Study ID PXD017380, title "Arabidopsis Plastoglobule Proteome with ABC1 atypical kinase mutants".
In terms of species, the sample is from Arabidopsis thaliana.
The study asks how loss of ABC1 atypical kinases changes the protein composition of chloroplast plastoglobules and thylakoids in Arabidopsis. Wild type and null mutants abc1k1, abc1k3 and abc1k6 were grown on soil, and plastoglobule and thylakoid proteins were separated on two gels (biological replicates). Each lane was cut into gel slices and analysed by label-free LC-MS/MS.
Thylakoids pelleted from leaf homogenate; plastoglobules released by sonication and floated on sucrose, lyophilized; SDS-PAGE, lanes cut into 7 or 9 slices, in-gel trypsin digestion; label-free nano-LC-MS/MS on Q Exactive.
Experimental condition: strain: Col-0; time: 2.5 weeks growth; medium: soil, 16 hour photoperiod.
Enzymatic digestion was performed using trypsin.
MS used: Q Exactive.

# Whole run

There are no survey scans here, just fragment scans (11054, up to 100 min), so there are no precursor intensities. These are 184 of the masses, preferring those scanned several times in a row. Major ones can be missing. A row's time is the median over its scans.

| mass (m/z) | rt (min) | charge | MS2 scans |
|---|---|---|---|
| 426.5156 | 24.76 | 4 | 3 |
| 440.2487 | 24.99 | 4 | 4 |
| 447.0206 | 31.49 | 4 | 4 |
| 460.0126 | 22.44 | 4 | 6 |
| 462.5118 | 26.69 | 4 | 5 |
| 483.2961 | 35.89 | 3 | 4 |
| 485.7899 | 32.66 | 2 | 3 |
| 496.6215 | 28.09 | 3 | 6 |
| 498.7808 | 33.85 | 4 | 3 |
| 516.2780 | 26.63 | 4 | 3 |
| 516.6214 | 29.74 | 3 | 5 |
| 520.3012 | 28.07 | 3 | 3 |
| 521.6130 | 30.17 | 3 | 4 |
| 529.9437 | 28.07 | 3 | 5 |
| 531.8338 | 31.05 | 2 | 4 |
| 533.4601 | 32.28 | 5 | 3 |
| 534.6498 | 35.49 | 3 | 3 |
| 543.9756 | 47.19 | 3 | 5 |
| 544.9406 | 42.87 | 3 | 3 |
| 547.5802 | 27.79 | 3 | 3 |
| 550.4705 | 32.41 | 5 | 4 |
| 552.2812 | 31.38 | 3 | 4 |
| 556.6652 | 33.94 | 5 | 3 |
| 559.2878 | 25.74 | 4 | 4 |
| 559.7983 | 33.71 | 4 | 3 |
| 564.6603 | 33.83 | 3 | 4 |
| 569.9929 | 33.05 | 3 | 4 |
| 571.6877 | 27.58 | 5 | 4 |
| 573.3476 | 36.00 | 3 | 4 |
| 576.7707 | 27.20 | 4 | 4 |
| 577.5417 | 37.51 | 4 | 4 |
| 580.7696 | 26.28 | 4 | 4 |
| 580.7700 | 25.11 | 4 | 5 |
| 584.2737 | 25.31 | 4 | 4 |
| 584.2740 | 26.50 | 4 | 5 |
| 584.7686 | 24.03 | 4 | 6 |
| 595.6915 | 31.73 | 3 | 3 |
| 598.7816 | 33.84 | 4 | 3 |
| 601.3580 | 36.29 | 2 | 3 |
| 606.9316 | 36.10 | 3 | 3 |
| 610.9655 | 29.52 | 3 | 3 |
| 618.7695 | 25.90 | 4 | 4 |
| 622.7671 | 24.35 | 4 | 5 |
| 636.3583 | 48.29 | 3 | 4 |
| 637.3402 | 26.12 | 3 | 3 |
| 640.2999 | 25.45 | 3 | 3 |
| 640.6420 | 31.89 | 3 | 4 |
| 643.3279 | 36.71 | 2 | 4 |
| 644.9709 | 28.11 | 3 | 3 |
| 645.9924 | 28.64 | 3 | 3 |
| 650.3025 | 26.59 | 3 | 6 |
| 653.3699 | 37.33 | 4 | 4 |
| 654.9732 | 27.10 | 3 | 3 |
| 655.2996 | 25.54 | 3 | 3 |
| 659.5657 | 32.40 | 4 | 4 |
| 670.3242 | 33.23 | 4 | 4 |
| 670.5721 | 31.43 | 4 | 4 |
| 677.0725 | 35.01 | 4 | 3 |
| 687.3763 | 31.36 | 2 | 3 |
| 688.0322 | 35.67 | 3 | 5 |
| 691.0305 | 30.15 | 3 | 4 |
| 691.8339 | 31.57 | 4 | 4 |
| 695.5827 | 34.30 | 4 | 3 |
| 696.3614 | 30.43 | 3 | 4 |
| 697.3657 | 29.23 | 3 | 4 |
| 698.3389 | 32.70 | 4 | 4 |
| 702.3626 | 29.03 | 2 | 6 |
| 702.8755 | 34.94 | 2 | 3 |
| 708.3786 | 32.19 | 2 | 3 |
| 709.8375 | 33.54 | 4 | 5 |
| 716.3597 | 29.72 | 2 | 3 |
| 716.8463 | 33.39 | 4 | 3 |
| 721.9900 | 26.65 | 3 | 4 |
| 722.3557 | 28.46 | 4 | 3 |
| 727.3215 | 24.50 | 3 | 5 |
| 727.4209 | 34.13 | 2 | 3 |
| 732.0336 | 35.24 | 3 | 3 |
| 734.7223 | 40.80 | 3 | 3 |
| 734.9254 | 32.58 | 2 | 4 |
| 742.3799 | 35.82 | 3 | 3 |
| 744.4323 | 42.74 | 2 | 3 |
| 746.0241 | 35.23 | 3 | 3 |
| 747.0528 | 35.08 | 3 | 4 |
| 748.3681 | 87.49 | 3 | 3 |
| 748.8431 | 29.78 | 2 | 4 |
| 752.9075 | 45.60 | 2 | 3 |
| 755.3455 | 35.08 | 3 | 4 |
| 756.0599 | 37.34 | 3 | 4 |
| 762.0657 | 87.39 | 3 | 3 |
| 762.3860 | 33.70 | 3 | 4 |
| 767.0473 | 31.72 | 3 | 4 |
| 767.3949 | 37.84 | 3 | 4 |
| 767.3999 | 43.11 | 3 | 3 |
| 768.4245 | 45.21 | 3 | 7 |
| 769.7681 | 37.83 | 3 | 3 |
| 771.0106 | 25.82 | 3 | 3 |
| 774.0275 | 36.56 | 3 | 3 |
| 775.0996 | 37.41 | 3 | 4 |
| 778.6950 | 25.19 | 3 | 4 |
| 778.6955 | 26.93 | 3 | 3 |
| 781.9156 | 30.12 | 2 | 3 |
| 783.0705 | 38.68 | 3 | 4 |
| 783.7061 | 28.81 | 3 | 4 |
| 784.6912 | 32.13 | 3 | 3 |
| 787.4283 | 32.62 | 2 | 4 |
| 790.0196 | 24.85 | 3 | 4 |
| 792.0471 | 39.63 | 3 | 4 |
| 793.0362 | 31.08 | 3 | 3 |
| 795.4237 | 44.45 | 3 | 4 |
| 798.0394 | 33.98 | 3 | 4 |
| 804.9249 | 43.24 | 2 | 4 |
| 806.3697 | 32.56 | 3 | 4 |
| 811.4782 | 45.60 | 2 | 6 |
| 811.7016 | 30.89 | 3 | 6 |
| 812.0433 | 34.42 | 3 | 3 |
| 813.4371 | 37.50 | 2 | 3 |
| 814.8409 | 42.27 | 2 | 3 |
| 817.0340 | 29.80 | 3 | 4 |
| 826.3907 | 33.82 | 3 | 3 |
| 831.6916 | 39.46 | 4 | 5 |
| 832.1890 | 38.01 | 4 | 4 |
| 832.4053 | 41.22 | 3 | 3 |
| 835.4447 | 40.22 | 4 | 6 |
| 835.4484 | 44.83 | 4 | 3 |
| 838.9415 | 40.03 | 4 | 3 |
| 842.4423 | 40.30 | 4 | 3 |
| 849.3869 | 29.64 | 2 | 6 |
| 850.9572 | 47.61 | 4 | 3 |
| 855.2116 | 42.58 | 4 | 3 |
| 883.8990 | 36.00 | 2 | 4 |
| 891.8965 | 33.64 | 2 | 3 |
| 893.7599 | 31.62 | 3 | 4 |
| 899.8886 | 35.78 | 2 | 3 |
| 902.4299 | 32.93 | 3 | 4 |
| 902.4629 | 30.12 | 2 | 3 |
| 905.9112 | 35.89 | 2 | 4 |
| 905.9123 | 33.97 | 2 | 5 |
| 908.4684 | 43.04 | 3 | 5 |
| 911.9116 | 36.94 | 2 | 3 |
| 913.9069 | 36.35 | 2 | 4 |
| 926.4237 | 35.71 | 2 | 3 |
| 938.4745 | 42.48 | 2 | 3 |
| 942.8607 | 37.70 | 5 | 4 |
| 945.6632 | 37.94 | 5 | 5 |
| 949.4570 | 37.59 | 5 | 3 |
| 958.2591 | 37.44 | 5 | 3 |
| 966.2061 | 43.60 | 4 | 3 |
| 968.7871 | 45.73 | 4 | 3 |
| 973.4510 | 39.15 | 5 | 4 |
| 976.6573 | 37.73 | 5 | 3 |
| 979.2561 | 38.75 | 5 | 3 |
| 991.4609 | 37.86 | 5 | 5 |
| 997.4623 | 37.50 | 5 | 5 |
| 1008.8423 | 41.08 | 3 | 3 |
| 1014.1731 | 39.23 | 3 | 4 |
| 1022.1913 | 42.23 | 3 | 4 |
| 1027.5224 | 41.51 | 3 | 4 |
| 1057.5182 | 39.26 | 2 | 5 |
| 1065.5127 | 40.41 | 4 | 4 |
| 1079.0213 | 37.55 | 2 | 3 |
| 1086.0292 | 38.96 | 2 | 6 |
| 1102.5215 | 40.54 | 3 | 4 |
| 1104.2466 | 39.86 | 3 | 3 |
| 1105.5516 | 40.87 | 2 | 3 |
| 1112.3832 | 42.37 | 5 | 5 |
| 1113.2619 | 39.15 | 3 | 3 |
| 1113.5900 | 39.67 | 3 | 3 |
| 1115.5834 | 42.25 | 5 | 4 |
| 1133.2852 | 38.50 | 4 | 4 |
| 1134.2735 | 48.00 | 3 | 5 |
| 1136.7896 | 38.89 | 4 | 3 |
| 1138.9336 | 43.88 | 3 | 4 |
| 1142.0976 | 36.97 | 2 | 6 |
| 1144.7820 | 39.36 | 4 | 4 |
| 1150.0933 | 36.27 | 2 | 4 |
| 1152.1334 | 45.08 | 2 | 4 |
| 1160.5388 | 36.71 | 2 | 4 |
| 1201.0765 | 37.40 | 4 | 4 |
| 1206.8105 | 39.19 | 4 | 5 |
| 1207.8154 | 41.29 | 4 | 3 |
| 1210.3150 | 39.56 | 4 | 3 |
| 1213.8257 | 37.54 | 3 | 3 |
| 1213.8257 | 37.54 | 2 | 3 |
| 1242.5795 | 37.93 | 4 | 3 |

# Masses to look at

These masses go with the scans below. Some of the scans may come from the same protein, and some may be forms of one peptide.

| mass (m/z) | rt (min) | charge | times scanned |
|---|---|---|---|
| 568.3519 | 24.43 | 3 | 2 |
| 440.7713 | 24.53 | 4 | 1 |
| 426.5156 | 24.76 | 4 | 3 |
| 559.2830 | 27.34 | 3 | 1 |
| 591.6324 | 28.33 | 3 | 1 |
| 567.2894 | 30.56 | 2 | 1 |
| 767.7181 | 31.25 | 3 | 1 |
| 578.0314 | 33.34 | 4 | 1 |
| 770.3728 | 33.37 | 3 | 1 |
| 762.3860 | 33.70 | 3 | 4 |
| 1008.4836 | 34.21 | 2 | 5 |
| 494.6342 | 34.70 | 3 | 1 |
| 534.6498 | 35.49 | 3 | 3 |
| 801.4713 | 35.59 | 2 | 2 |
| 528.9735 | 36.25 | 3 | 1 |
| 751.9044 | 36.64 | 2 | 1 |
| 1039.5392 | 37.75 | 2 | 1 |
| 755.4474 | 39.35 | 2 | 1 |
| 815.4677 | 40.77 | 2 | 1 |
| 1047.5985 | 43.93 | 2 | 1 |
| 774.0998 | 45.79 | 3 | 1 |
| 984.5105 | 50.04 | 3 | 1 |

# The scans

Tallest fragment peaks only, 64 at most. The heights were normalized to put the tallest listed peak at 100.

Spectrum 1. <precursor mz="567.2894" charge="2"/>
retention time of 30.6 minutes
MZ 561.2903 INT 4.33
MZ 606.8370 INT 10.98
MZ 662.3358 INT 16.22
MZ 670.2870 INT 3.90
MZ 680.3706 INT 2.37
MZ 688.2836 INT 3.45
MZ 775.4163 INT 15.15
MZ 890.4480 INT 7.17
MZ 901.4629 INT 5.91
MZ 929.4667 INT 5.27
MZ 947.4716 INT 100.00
Plausible peptides:
- SVGDLTS(+27.99)ADLK | 0.80
Source protein: Phosphoglycerate kinase 1, chloroplastic (PGK1, Q9LD57), if the peptide is right
Ions assigned: 561.2903 = y5+ | 662.3358 = y6+ | 775.4163 = y7+ | 890.4480 = y8+ | 947.4716 = y9+ | 929.4667 = y9-H2O+

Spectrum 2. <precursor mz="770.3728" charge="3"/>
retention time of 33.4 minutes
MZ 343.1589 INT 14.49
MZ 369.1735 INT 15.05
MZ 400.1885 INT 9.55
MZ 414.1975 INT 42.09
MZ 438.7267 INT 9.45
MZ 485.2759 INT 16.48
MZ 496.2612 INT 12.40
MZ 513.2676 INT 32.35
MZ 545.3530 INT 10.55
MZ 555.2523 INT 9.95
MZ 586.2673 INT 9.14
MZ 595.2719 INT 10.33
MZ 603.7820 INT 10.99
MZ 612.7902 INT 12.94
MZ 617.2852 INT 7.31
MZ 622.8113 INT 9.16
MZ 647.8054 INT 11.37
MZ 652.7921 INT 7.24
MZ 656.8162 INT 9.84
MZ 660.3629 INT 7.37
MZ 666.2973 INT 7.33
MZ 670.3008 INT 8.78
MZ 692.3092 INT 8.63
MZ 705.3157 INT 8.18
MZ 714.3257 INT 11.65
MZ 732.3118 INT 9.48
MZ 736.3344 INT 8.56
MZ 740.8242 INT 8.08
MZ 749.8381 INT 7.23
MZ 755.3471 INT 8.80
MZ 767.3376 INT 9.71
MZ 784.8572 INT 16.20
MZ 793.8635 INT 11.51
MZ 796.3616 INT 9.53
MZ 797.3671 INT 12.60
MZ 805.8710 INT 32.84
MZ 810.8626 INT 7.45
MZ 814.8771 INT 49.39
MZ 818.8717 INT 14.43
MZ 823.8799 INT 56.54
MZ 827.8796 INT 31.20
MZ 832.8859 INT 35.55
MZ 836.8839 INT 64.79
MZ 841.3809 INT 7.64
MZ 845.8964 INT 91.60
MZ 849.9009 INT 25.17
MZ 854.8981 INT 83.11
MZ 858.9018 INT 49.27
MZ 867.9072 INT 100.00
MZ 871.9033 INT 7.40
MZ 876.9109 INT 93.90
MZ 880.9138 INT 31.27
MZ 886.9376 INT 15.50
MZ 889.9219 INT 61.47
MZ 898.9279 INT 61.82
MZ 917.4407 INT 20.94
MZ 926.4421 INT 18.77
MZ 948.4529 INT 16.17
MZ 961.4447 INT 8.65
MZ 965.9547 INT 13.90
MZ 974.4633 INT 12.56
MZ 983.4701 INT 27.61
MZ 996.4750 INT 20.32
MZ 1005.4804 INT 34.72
Plausible peptides:
- ADLNVPLDDNQTITDDTRIR and an aluminium ion in place of three protons (+23.958 Da), position not fixed by the fragments | 0.40
Source protein: Phosphoglycerate kinase 1, chloroplastic (PGK1, Q9LD57), if the peptide is right
Ions assigned: 545.3530 = y4+ | 400.1885 = y6++ | 736.3344 = y12++ | 793.8635 = y13++ | 898.9279 = y15++ | 948.4529 = y16++ | 1005.4804 = y17++ | 414.1975 = b4+ | 513.2676 = b5+ | 996.4750 = y8-NH3+ | 612.7902 = y10-H2O++ | 670.3008 = y11-NH3++ | 784.8572 = y13-H2O++ | 841.3809 = y14-H2O++ | 889.9219 = y15-H2O++ | 485.2759 = a5+ | 343.1589 = internal DLN

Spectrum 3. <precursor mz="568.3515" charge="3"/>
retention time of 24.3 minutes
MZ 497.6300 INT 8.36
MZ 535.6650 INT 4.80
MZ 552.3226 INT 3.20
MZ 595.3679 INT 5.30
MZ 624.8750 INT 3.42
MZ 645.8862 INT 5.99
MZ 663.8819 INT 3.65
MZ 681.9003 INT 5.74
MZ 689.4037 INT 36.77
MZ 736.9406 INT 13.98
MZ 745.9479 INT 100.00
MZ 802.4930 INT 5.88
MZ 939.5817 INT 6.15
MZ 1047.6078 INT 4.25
Plausible peptides:
- VILSTHLGRPKGVTPK | 0.90
Source protein: Phosphoglycerate kinase 1, chloroplastic (PGK1, Q9LD57) (or a close relative)
Ions assigned: 939.5817 = y9+ | 595.3679 = y11++ | 645.8862 = y12++ | 689.4037 = y13++ | 745.9479 = y14++ | 802.4930 = y15++ | 736.9406 = y14-H2O++

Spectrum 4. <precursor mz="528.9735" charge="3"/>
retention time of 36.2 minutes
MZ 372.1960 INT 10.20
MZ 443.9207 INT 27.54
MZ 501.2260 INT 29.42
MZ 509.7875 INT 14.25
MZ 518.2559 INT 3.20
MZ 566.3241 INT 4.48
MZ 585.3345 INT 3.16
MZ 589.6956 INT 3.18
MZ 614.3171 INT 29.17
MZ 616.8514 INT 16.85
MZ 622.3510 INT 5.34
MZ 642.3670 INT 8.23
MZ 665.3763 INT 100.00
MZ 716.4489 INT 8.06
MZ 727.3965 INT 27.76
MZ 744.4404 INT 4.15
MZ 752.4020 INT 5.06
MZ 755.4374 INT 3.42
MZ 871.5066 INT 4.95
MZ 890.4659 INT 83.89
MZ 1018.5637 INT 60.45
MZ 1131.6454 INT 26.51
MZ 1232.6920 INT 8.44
Plausible peptides:
- AAIPTIKYLIEN(-17.03)GAK | 0.70
Source protein: Phosphoglycerate kinase 1, chloroplastic (PGK1, Q9LD57), if the peptide is right
Ions assigned: 501.2260 = y5+ | 614.3171 = y6+ | 727.3965 = y7+ | 890.4659 = y8+ | 1018.5637 = y9+ | 509.7875 = y9++ | 1131.6454 = y10+ | 566.3241 = y10++ | 1232.6920 = y11+ | 616.8514 = y11++ | 665.3763 = y12++ | 443.9207 = y12+++

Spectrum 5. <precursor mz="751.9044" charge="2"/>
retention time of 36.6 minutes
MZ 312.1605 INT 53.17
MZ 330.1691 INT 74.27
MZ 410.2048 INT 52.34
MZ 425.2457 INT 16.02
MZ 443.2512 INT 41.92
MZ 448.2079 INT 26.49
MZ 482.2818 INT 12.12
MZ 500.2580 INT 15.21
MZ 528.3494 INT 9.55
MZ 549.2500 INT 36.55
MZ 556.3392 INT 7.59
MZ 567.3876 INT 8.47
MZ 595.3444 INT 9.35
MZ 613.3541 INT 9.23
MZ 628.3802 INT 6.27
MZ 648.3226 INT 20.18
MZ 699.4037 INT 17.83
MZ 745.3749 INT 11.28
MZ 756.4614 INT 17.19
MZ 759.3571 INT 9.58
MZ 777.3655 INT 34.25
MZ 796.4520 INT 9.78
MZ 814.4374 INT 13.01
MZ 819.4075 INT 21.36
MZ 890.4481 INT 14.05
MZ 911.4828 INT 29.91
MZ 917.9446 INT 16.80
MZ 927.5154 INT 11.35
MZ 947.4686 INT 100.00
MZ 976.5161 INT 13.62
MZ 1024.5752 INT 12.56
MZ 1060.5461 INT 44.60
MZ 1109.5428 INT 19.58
Plausible peptides:
- LSELLGIEVTKADD | 0.99
Source protein: Phosphoglycerate kinase 1, chloroplastic (PGK1, Q9LD57)
Ions assigned: 448.2079 = y4+ | 549.2500 = y5+ | 648.3226 = y6+ | 777.3655 = y7+ | 890.4481 = y8+ | 947.4686 = y9+ | 1060.5461 = y10+ | 330.1691 = b3+ | 443.2512 = b4+ | 556.3392 = b5+ | 613.3541 = b6+ | 759.3571 = y7-H2O+ | 312.1605 = b3-H2O+ | 425.2457 = b4-H2O+ | 595.3444 = b6-H2O+

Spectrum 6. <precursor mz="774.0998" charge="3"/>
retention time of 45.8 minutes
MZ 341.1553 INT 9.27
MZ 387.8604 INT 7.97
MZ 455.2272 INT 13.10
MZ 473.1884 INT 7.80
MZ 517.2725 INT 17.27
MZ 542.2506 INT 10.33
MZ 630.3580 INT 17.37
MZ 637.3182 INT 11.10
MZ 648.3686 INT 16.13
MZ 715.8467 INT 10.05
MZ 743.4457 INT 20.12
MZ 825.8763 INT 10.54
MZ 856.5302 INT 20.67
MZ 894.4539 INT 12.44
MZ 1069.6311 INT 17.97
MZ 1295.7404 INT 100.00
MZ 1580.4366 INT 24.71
Plausible peptides:
- PEVESLVASLPEGGVLLLENVR | 0.90
Source protein: Phosphoglycerate kinase 1, chloroplastic (PGK1, Q9LD57)
Ions assigned: 517.2725 = y4+ | 630.3580 = y5+ | 743.4457 = y6+ | 856.5302 = y7+ | 1069.6311 = y10+ | 1295.7404 = y12+ | 648.3686 = y12++ | 542.2506 = b5+ | 637.3182 = b6-H2O+ | 894.4539 = b9-H2O+

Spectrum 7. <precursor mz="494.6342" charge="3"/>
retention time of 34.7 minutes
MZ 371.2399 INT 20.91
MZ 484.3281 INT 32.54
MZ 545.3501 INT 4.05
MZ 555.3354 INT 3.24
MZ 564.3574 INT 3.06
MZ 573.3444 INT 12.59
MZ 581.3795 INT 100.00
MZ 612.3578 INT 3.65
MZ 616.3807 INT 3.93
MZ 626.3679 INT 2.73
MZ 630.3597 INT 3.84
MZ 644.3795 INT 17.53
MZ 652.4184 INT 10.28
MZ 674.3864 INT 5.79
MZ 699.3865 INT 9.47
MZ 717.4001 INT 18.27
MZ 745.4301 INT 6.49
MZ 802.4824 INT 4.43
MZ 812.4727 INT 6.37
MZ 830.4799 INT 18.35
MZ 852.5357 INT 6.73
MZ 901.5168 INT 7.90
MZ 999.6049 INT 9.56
Plausible peptides:
- GVTPKFSLAPLVPR | 0.99
Source protein: Phosphoglycerate kinase 1, chloroplastic (PGK1, Q9LD57) (or a close relative)
Ions assigned: 371.2399 = y3+ | 484.3281 = y4+ | 581.3795 = y5+ | 652.4184 = y6+ | 852.5357 = y8+ | 999.6049 = y9+ | 564.3574 = y10++ | 630.3597 = b6+ | 717.4001 = b7+ | 830.4799 = b8+ | 901.5168 = b9+ | 612.3578 = b6-H2O+ | 699.3865 = b7-H2O+ | 812.4727 = b8-H2O+ | 802.4824 = a8+ | 573.3444 = internal PKFSL | 644.3795 = internal PKFSLA

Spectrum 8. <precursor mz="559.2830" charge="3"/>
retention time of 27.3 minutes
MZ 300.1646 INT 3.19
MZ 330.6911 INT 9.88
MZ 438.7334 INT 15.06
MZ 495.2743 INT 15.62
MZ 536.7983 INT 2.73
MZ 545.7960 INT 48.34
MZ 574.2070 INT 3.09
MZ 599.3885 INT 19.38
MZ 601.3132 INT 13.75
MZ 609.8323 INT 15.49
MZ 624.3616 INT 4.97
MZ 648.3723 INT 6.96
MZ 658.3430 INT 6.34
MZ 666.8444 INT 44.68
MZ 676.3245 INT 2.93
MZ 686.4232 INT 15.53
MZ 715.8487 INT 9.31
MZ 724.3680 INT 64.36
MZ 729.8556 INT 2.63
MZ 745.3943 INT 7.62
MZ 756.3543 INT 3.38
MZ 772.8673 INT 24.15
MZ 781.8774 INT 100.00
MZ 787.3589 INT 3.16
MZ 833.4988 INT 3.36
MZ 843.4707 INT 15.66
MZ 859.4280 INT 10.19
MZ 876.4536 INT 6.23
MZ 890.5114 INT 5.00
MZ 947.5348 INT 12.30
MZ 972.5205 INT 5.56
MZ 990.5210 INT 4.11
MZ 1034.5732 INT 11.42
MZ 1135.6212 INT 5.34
Plausible peptides:
- LDDNQTITDDTRIR | 0.99
Source protein: Phosphoglycerate kinase 1, chloroplastic (PGK1, Q9LD57)
Ions assigned: 330.6911 = y5++ | 876.4536 = y7+ | 438.7334 = y7++ | 495.2743 = y8++ | 545.7960 = y9++ | 609.8323 = y10++ | 666.8444 = y11++ | 724.3680 = y12++ | 781.8774 = y13++ | 859.4280 = y7-NH3+ | 972.5205 = y8-NH3+ | 536.7983 = y9-H2O++ | 601.3132 = y10-NH3++ | 658.3430 = y11-NH3++ | 715.8487 = y12-NH3++ | 772.8673 = y13-H2O++

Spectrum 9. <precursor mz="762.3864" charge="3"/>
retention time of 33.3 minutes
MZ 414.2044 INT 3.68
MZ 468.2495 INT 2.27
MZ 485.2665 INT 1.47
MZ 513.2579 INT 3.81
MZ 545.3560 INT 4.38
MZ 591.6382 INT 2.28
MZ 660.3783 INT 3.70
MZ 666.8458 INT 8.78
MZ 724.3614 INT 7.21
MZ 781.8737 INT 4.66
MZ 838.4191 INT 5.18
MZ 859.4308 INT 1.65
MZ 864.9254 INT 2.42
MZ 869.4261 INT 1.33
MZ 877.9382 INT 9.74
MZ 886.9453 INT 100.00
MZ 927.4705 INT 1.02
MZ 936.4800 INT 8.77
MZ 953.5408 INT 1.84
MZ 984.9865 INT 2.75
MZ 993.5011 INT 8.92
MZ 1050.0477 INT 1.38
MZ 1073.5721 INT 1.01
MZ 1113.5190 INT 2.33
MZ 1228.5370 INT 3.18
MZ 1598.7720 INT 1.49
Compared with scan 8, this peptide measures about 609.31 Da heavier. Recurring here: scan 8's y11++, y12++ and y13++.
Plausible peptides:
- ADLNVPLDDNQTITDDTRIR | 0.90
Source protein: Phosphoglycerate kinase 1, chloroplastic (PGK1, Q9LD57)
Ions assigned: 545.3560 = y4+ | 660.3783 = y5+ | 666.8458 = y11++ | 724.3614 = y12++ | 781.8737 = y13++ | 886.9453 = y15++ | 936.4800 = y16++ | 993.5011 = y17++ | 1050.0477 = y18++ | 414.2044 = b4+ | 513.2579 = b5+ | 838.4191 = b8+ | 859.4308 = y7-NH3+ | 1073.5721 = y9-NH3+ | 877.9382 = y15-H2O++ | 927.4705 = y16-H2O++ | 984.9865 = y17-NH3++

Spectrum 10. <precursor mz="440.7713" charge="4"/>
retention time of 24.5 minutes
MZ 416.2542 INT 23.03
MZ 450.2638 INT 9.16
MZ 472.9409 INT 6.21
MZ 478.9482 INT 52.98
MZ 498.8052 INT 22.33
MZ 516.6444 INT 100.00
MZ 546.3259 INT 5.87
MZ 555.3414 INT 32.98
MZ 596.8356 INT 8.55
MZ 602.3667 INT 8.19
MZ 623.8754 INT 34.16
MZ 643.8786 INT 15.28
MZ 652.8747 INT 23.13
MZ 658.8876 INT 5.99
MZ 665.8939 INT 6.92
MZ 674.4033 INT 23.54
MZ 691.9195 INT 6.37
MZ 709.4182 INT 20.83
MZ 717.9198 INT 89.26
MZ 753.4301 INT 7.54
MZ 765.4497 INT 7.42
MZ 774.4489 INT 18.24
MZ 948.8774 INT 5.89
Plausible peptides:
- VILSTHLGRPK(+57.02)GVTPK | 0.30
Source protein: Phosphoglycerate kinase 1, chloroplastic (PGK1, Q9LD57) (or a close relative), if the peptide is right
Ions assigned: 498.8052 = y9++ | 555.3414 = y10++ | 623.8754 = y11++ | 416.2542 = y11+++ | 674.4033 = y12++ | 717.9198 = y13++ | 478.9482 = y13+++ | 774.4489 = y14++ | 516.6444 = y14+++ | 665.8939 = y12-NH3++ | 765.4497 = y14-H2O++

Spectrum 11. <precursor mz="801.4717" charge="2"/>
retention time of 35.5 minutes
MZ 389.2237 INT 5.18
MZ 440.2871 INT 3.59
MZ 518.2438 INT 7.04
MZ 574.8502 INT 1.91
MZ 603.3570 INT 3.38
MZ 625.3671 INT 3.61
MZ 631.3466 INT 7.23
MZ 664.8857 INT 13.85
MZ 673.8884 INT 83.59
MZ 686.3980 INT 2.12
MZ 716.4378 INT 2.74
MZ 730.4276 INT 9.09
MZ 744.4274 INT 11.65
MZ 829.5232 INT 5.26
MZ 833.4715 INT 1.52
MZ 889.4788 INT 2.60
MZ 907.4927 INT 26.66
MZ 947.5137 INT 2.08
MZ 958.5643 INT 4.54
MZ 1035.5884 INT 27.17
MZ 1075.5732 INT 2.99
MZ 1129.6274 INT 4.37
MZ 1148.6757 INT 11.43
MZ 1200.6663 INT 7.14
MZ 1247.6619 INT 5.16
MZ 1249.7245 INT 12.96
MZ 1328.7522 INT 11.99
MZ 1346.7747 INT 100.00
Plausible peptides:
- AAIPTIKYLIENGAK | 0.99
Source protein: Phosphoglycerate kinase 1, chloroplastic (PGK1, Q9LD57)
Ions assigned: 631.3466 = y6+ | 744.4274 = y7+ | 907.4927 = y8+ | 1035.5884 = y9+ | 1148.6757 = y10+ | 1249.7245 = y11+ | 625.3671 = y11++ | 1346.7747 = y12+ | 673.8884 = y12++ | 730.4276 = y13++ | 889.4788 = y8-H2O+ | 1328.7522 = y12-H2O+ | 664.8857 = y12-H2O++ | 440.2871 = internal PTIK | 603.3570 = internal PTIKY | 716.4378 = internal PTIKYL

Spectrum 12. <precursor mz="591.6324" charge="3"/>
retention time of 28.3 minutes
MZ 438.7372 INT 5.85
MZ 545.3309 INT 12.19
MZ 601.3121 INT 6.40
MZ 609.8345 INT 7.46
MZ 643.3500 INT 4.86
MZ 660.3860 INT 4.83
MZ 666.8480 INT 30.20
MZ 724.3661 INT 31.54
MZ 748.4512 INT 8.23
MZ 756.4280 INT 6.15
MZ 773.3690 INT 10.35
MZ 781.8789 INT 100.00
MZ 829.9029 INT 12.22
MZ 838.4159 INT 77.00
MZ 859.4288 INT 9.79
Relative to scan 8, this peptide measures about 97.05 Da heavier. Shared peaks include scan 8's y7++, y10++, y11++, y12++ and y13++.
Plausible peptides:
- PLDDNQTITDDTRIR | 0.99
Source protein: Phosphoglycerate kinase 1, chloroplastic (PGK1, Q9LD57)
Ions assigned: 660.3860 = y5+ | 438.7372 = y7++ | 609.8345 = y10++ | 666.8480 = y11++ | 724.3661 = y12++ | 781.8789 = y13++ | 838.4159 = y14++ | 643.3500 = y5-NH3+ | 859.4288 = y7-NH3+ | 601.3121 = y10-NH3++ | 773.3690 = y13-NH3++ | 829.9029 = y14-NH3++

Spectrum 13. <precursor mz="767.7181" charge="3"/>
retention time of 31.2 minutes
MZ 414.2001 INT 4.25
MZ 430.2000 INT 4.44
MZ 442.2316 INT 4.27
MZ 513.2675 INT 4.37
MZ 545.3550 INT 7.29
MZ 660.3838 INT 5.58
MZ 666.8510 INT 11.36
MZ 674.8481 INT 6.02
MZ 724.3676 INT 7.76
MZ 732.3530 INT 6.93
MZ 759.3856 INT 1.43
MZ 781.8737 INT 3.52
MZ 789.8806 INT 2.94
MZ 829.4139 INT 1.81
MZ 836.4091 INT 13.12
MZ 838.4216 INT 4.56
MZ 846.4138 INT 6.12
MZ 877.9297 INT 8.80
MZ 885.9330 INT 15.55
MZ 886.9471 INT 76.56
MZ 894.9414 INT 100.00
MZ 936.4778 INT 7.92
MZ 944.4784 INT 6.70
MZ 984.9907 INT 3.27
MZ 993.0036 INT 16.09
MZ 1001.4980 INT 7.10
Plausible peptides:
- ADLNVP(+15.99)LDDNQTITDDTRIR | 0.35
Source protein: Phosphoglycerate kinase 1, chloroplastic (PGK1, Q9LD57), if the peptide is right
Ions assigned: 545.3550 = y4+ | 660.3838 = y5+ | 666.8510 = y11++ | 724.3676 = y12++ | 781.8737 = y13++ | 838.4216 = y14++ | 894.9414 = y15++ | 944.4784 = y16++ | 1001.4980 = y17++ | 414.2001 = b4+ | 513.2675 = b5+ | 829.4139 = y14-H2O++ | 885.9330 = y15-H2O++ | 836.4091 = b8-H2O+ | 442.2316 = internal DLNV

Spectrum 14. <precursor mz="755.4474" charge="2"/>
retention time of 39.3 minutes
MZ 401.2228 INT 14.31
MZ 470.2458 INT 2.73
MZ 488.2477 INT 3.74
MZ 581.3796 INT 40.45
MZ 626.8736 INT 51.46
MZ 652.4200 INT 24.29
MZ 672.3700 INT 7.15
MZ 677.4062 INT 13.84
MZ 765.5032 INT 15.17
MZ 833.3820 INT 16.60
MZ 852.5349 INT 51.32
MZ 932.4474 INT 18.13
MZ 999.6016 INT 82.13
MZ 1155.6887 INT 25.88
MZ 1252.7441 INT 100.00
Relative to scan 7, this peptide measures about 28.00 Da heavier. Recurring here: that scan's y5+, y6+, y8+ and y9+.
Plausible peptides:
- GVTPK(+27.99)FSLAPLVPR | 0.90
Source protein: Phosphoglycerate kinase 1, chloroplastic (PGK1, Q9LD57) (or a close relative)
Ions assigned: 581.3796 = y5+ | 652.4200 = y6+ | 765.5032 = y7+ | 852.5349 = y8+ | 999.6016 = y9+ | 1155.6887 = y10+ | 1252.7441 = y11+ | 626.8736 = y11++ | 677.4062 = y12++ | 401.2228 = internal PK(+27.99)F | 672.3700 = internal PK(+27.99)FSLA

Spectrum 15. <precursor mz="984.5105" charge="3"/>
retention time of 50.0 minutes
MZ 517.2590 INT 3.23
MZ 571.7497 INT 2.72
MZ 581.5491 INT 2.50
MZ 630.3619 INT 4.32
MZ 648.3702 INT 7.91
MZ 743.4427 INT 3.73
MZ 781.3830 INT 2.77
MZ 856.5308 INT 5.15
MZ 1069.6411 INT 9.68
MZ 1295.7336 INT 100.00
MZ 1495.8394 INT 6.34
Relative to scan 6, this peptide measures about 631.23 Da heavier. Recurring here: scan 6's y5+, y6+, y7+, y10+, y12+ and y12++.
Plausible peptides:
- ADDC(+57.02)IGPEVESLVASLPEGGVLLLENVR | 0.60
Source protein: Phosphoglycerate kinase 1, chloroplastic (PGK1, Q9LD57), if the peptide is right
Ions assigned: 630.3619 = y5+ | 743.4427 = y6+ | 856.5308 = y7+ | 1069.6411 = y10+ | 1295.7336 = y12+ | 648.3702 = y12++ | 1495.8394 = y14+

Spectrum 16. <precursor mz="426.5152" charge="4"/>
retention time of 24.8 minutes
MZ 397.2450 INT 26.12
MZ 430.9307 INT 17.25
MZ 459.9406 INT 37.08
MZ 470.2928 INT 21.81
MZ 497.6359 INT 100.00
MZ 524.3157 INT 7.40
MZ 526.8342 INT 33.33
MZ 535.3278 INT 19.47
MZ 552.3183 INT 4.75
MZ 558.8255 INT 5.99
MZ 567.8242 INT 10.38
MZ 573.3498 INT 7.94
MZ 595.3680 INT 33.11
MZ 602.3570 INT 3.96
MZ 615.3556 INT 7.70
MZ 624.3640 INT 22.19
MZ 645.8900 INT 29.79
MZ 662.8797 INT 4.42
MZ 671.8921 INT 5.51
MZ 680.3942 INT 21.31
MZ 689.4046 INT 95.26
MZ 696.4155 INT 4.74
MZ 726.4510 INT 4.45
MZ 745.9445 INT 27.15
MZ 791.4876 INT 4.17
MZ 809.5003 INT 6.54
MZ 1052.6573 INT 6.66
The same neutral mass as scan 3, at another charge and at about the same time. Shared peaks include that scan's y11++, y12++, y13++ and y14++.
Plausible peptides:
- VILSTHLGRPKGVTPK | 0.99
Source protein: Phosphoglycerate kinase 1, chloroplastic (PGK1, Q9LD57) (or a close relative)
Ions assigned: 726.4510 = y7+ | 470.2928 = y9++ | 1052.6573 = y10+ | 526.8342 = y10++ | 595.3680 = y11++ | 397.2450 = y11+++ | 645.8900 = y12++ | 430.9307 = y12+++ | 689.4046 = y13++ | 459.9406 = y13+++ | 745.9445 = y14++ | 497.6359 = y14+++ | 535.3278 = y15+++ | 680.3942 = y13-H2O++

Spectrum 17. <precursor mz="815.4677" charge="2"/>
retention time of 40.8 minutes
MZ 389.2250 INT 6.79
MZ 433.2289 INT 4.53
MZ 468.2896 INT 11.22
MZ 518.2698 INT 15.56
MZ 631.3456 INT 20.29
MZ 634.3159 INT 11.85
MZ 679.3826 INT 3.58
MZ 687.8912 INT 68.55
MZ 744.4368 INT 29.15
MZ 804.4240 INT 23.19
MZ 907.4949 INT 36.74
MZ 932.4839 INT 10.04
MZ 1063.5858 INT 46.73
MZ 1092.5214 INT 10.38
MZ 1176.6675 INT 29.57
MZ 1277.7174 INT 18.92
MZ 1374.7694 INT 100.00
Relative to scan 11, the neutral mass is about 27.99 Da heavier. The peaks in common include scan 11's y6+, y7+ and y8+. Shifted by that mass, divided by the ion's charge: scan 11's y9+ to 1063.5858, y10+ to 1176.6675, y11+ to 1277.7174, y12+ to 1374.7694, y12++ to 687.8912.
Plausible peptides:
- AAIPTIK(+27.99)YLIENGAK | 0.90
Source protein: Phosphoglycerate kinase 1, chloroplastic (PGK1, Q9LD57)
Ions assigned: 631.3456 = y6+ | 744.4368 = y7+ | 907.4949 = y8+ | 1063.5858 = y9+ | 1176.6675 = y10+ | 1277.7174 = y11+ | 1374.7694 = y12+ | 687.8912 = y12++ | 679.3826 = y12-NH3++

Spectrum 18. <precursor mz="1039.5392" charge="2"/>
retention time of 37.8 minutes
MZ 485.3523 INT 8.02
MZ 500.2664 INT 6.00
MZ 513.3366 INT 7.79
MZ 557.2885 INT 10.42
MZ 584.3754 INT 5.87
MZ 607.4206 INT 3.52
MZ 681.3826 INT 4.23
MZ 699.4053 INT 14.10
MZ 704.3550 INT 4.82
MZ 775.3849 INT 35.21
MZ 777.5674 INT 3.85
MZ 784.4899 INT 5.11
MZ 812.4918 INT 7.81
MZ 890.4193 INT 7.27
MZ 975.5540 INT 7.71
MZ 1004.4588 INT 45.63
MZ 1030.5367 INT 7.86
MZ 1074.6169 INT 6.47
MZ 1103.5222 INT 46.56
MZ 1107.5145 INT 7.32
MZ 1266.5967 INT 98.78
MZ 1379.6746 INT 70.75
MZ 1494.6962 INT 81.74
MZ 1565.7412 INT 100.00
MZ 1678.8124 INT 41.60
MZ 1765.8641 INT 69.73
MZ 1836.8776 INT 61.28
Plausible peptides:
- KLASLADLYVNDAFGTAH(+15.99)R | 0.70
Source protein: Phosphoglycerate kinase 1, chloroplastic (PGK1, Q9LD57) (or a close relative), if the peptide is right
Ions assigned: 500.2664 = y4+ | 557.2885 = y5+ | 704.3550 = y6+ | 775.3849 = y7+ | 890.4193 = y8+ | 1004.4588 = y9+ | 1103.5222 = y10+ | 1266.5967 = y11+ | 1379.6746 = y12+ | 1494.6962 = y13+ | 1565.7412 = y14+ | 1678.8124 = y15+ | 1765.8641 = y16+ | 1836.8776 = y17+ | 513.3366 = b5+ | 584.3754 = b6+ | 699.4053 = b7+ | 812.4918 = b8+ | 975.5540 = b9+ | 1074.6169 = b10+ | 681.3826 = b7-H2O+ | 784.4899 = a8+ | 1030.5367 = parent-H2O++

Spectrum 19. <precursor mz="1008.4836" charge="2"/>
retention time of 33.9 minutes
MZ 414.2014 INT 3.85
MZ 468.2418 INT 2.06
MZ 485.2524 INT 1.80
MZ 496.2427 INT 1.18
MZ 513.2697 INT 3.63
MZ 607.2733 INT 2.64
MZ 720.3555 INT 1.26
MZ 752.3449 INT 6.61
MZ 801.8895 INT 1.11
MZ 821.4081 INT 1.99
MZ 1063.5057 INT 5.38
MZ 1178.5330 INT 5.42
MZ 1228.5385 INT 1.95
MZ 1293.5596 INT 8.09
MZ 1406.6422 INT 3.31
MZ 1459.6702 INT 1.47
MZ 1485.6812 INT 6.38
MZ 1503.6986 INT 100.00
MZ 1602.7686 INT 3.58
Against scan 9, this peptide measures about 269.18 Da lighter. Recurring here: scan 9's b4+ and b5+. Shifted by that mass, divided by the ion's charge: that scan's y16++ to 801.8895 (y14++ here).
Plausible peptides:
- ADLNVPLDDNQTITDDTR | 0.99
Source protein: Phosphoglycerate kinase 1, chloroplastic (PGK1, Q9LD57)
Ions assigned: 607.2733 = y5+ | 720.3555 = y6+ | 821.4081 = y7+ | 1063.5057 = y9+ | 1178.5330 = y10+ | 1293.5596 = y11+ | 1406.6422 = y12+ | 1503.6986 = y13+ | 1602.7686 = y14+ | 801.8895 = y14++ | 414.2014 = b4+ | 513.2697 = b5+ | 1485.6812 = y13-H2O+ | 496.2427 = b5-NH3+

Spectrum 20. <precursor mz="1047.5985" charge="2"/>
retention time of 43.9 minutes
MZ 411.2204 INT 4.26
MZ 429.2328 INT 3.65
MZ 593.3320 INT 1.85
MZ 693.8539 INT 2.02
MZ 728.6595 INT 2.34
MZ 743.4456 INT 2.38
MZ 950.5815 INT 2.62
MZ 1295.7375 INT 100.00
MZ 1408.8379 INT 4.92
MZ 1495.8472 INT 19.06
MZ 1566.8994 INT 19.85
Plausible peptides:
- VESLVASLPEGGVLLLENVR | 0.90
Source protein: Phosphoglycerate kinase 1, chloroplastic (PGK1, Q9LD57)
Ions assigned: 743.4456 = y6+ | 1295.7375 = y12+ | 1408.8379 = y13+ | 1495.8472 = y14+ | 1566.8994 = y15+ | 429.2328 = b4+ | 411.2204 = b4-H2O+

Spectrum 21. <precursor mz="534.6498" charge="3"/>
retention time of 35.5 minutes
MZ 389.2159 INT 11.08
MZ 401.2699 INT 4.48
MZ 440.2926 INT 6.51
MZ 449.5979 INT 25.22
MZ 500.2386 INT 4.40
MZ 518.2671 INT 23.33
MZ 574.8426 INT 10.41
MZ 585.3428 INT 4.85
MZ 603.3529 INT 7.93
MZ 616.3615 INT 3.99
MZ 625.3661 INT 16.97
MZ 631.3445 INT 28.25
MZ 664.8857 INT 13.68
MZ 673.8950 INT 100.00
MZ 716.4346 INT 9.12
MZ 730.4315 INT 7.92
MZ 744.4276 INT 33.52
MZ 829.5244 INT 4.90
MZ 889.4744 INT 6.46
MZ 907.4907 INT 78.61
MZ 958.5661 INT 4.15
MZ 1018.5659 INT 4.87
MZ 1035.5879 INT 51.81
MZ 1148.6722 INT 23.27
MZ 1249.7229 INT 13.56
The same neutral mass as scan 11, in a different charge state and at about the same time. Recurring here: that scan's y7+, y8+, y9+, y10+, y11+, y11++, y12++ and y13++.
Plausible peptides:
- AAIPTIKYLIENGAK | 0.99
Source protein: Phosphoglycerate kinase 1, chloroplastic (PGK1, Q9LD57)
Ions assigned: 389.2159 = y4+ | 631.3445 = y6+ | 744.4276 = y7+ | 907.4907 = y8+ | 1035.5879 = y9+ | 1148.6722 = y10+ | 574.8426 = y10++ | 1249.7229 = y11+ | 625.3661 = y11++ | 673.8950 = y12++ | 449.5979 = y12+++ | 730.4315 = y13++ | 889.4744 = y8-H2O+ | 1018.5659 = y9-NH3+ | 616.3615 = y11-H2O++ | 664.8857 = y12-H2O++ | 603.3529 = internal PTIKY | 716.4346 = internal PTIKYL

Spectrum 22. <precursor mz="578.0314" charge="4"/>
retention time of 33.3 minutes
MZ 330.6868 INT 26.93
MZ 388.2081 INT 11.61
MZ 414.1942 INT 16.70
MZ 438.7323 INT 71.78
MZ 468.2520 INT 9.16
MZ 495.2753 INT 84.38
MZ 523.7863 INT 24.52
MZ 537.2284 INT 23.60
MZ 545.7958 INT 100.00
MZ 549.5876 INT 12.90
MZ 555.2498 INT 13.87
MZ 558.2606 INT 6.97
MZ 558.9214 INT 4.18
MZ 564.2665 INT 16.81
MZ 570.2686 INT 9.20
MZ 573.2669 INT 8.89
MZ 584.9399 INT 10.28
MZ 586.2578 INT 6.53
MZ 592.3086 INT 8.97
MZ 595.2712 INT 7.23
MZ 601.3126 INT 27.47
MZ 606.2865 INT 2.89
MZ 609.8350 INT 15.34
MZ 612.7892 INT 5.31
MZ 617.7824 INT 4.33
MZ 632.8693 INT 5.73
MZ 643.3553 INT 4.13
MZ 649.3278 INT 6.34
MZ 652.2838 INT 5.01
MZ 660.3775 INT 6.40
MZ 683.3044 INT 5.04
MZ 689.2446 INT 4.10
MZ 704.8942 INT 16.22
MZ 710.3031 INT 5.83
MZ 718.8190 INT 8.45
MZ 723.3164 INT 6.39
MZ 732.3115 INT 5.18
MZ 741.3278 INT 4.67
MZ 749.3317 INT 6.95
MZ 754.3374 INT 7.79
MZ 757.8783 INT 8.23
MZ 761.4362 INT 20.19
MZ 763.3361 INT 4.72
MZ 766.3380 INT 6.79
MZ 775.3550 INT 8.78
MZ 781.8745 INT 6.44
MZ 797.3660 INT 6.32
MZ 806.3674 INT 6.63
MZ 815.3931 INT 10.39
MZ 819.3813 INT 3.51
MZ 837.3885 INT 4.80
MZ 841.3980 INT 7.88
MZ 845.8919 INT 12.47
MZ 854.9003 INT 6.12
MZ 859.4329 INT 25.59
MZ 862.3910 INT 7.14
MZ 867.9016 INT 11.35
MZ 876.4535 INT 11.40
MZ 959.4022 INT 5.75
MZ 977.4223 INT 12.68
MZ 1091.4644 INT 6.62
Relative to scan 9, the neutral mass is about 23.96 Da heavier. Shared peaks include that scan's y5+ and y13++. Moved by the same mass: that scan's b5+ to 537.2284, b8+ to 862.3910.
Plausible peptides:
- ADLNVPLDDNQTITDDTRIR with an aluminium ion in place of three protons (+23.958 Da) (unlocalised) | 0.90
Source protein: Phosphoglycerate kinase 1, chloroplastic (PGK1, Q9LD57)
Ions assigned: 660.3775 = y5+ | 388.2081 = y6++ | 876.4535 = y7+ | 438.7323 = y7++ | 495.2753 = y8++ | 545.7958 = y9++ | 609.8350 = y10++ | 781.8745 = y13++ | 537.2284 = b5+ | 862.3910 = b8+ | 977.4223 = b9+ | 1091.4644 = b10+ | 643.3553 = y5-NH3+ | 859.4329 = y7-NH3+ | 601.3126 = y10-NH3++ | 959.4022 = b9-H2O+ | 683.3044 = internal PLDDNQ

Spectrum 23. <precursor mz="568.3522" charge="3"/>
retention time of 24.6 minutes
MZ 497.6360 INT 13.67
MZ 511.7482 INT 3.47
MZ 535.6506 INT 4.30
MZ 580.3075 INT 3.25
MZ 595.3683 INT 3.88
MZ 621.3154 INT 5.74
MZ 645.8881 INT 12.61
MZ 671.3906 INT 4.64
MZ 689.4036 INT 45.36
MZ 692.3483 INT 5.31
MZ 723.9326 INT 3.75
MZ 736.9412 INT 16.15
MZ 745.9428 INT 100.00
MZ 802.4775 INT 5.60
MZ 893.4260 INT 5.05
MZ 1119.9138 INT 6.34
Same precursor as scan 3 and at about the same time. Recurring here: that scan's y11++, y12++, y13++, y14++ and y15++.
Plausible peptides:
- VILSTHLGRPKGVTPK | 0.90
Source protein: Phosphoglycerate kinase 1, chloroplastic (PGK1, Q9LD57) (or a close relative)
Ions assigned: 595.3683 = y11++ | 645.8881 = y12++ | 689.4036 = y13++ | 745.9428 = y14++ | 497.6360 = y14+++ | 802.4775 = y15++ | 736.9412 = y14-H2O++ | 671.3906 = b13-NH3++

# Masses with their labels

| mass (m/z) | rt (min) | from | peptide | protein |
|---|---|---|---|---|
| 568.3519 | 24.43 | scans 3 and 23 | VILSTHLGRPKGVTPK | PGK1 (or a close relative) |
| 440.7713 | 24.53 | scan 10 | VILSTHLGRPK(+57.02)GVTPK (only a guess) | PGK1 (or a close relative), if the peptide is right |
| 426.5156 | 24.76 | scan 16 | VILSTHLGRPKGVTPK | PGK1 (or a close relative) |
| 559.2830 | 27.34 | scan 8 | LDDNQTITDDTRIR | PGK1 |
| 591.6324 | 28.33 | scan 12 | PLDDNQTITDDTRIR | PGK1 |
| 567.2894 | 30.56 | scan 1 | SVGDLTS(+27.99)ADLK (uncertain) | PGK1, if the peptide is right |
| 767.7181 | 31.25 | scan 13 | ADLNVP(+15.99)LDDNQTITDDTRIR (only a guess) | PGK1, if the peptide is right |
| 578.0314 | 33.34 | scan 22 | ADLNVPLDDNQTITDDTRIR plus an aluminium ion in place of three protons (+23.958 Da), site not determined | PGK1 |
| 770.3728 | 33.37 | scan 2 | ADLNVPLDDNQTITDDTRIR with an aluminium ion in place of three protons (+23.958 Da); the site is not settled (only a guess) | PGK1, if the peptide is right |
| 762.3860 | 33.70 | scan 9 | ADLNVPLDDNQTITDDTRIR | PGK1 |
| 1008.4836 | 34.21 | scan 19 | ADLNVPLDDNQTITDDTR | PGK1 |
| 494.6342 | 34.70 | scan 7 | GVTPKFSLAPLVPR | PGK1 (or a close relative) |
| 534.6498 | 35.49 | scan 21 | AAIPTIKYLIENGAK | PGK1 |
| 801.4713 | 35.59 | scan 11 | AAIPTIKYLIENGAK | PGK1 |
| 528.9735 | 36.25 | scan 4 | AAIPTIKYLIEN(-17.03)GAK (uncertain) | PGK1, if the peptide is right |
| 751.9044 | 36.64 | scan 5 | LSELLGIEVTKADD | PGK1 |
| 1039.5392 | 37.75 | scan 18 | KLASLADLYVNDAFGTAH(+15.99)R (uncertain) | PGK1 (or a close relative), if the peptide is right |
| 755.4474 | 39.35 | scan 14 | GVTPK(+27.99)FSLAPLVPR | PGK1 (or a close relative) |
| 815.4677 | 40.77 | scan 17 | AAIPTIK(+27.99)YLIENGAK | PGK1 |
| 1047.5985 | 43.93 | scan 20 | VESLVASLPEGGVLLLENVR | PGK1 |
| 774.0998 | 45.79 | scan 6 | PEVESLVASLPEGGVLLLENVR | PGK1 |
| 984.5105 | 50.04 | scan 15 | ADDC(+57.02)IGPEVESLVASLPEGGVLLLENVR (uncertain) | PGK1, if the peptide is right |

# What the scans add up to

- Scans 3, 5, 6, 7, 8, 9, 11, 12, 14, 16, 17, 19, 20, 21, 22 and 23: 10 peptides of Phosphoglycerate kinase 1, chloroplastic (PGK1, Q9LD57). These scans cover residues 99-172 and 176-197 of its 481 residues. 2 of the peptides could also come from a close relative. Scans 1, 2, 4, 10, 13, 15 and 18 may belong here too.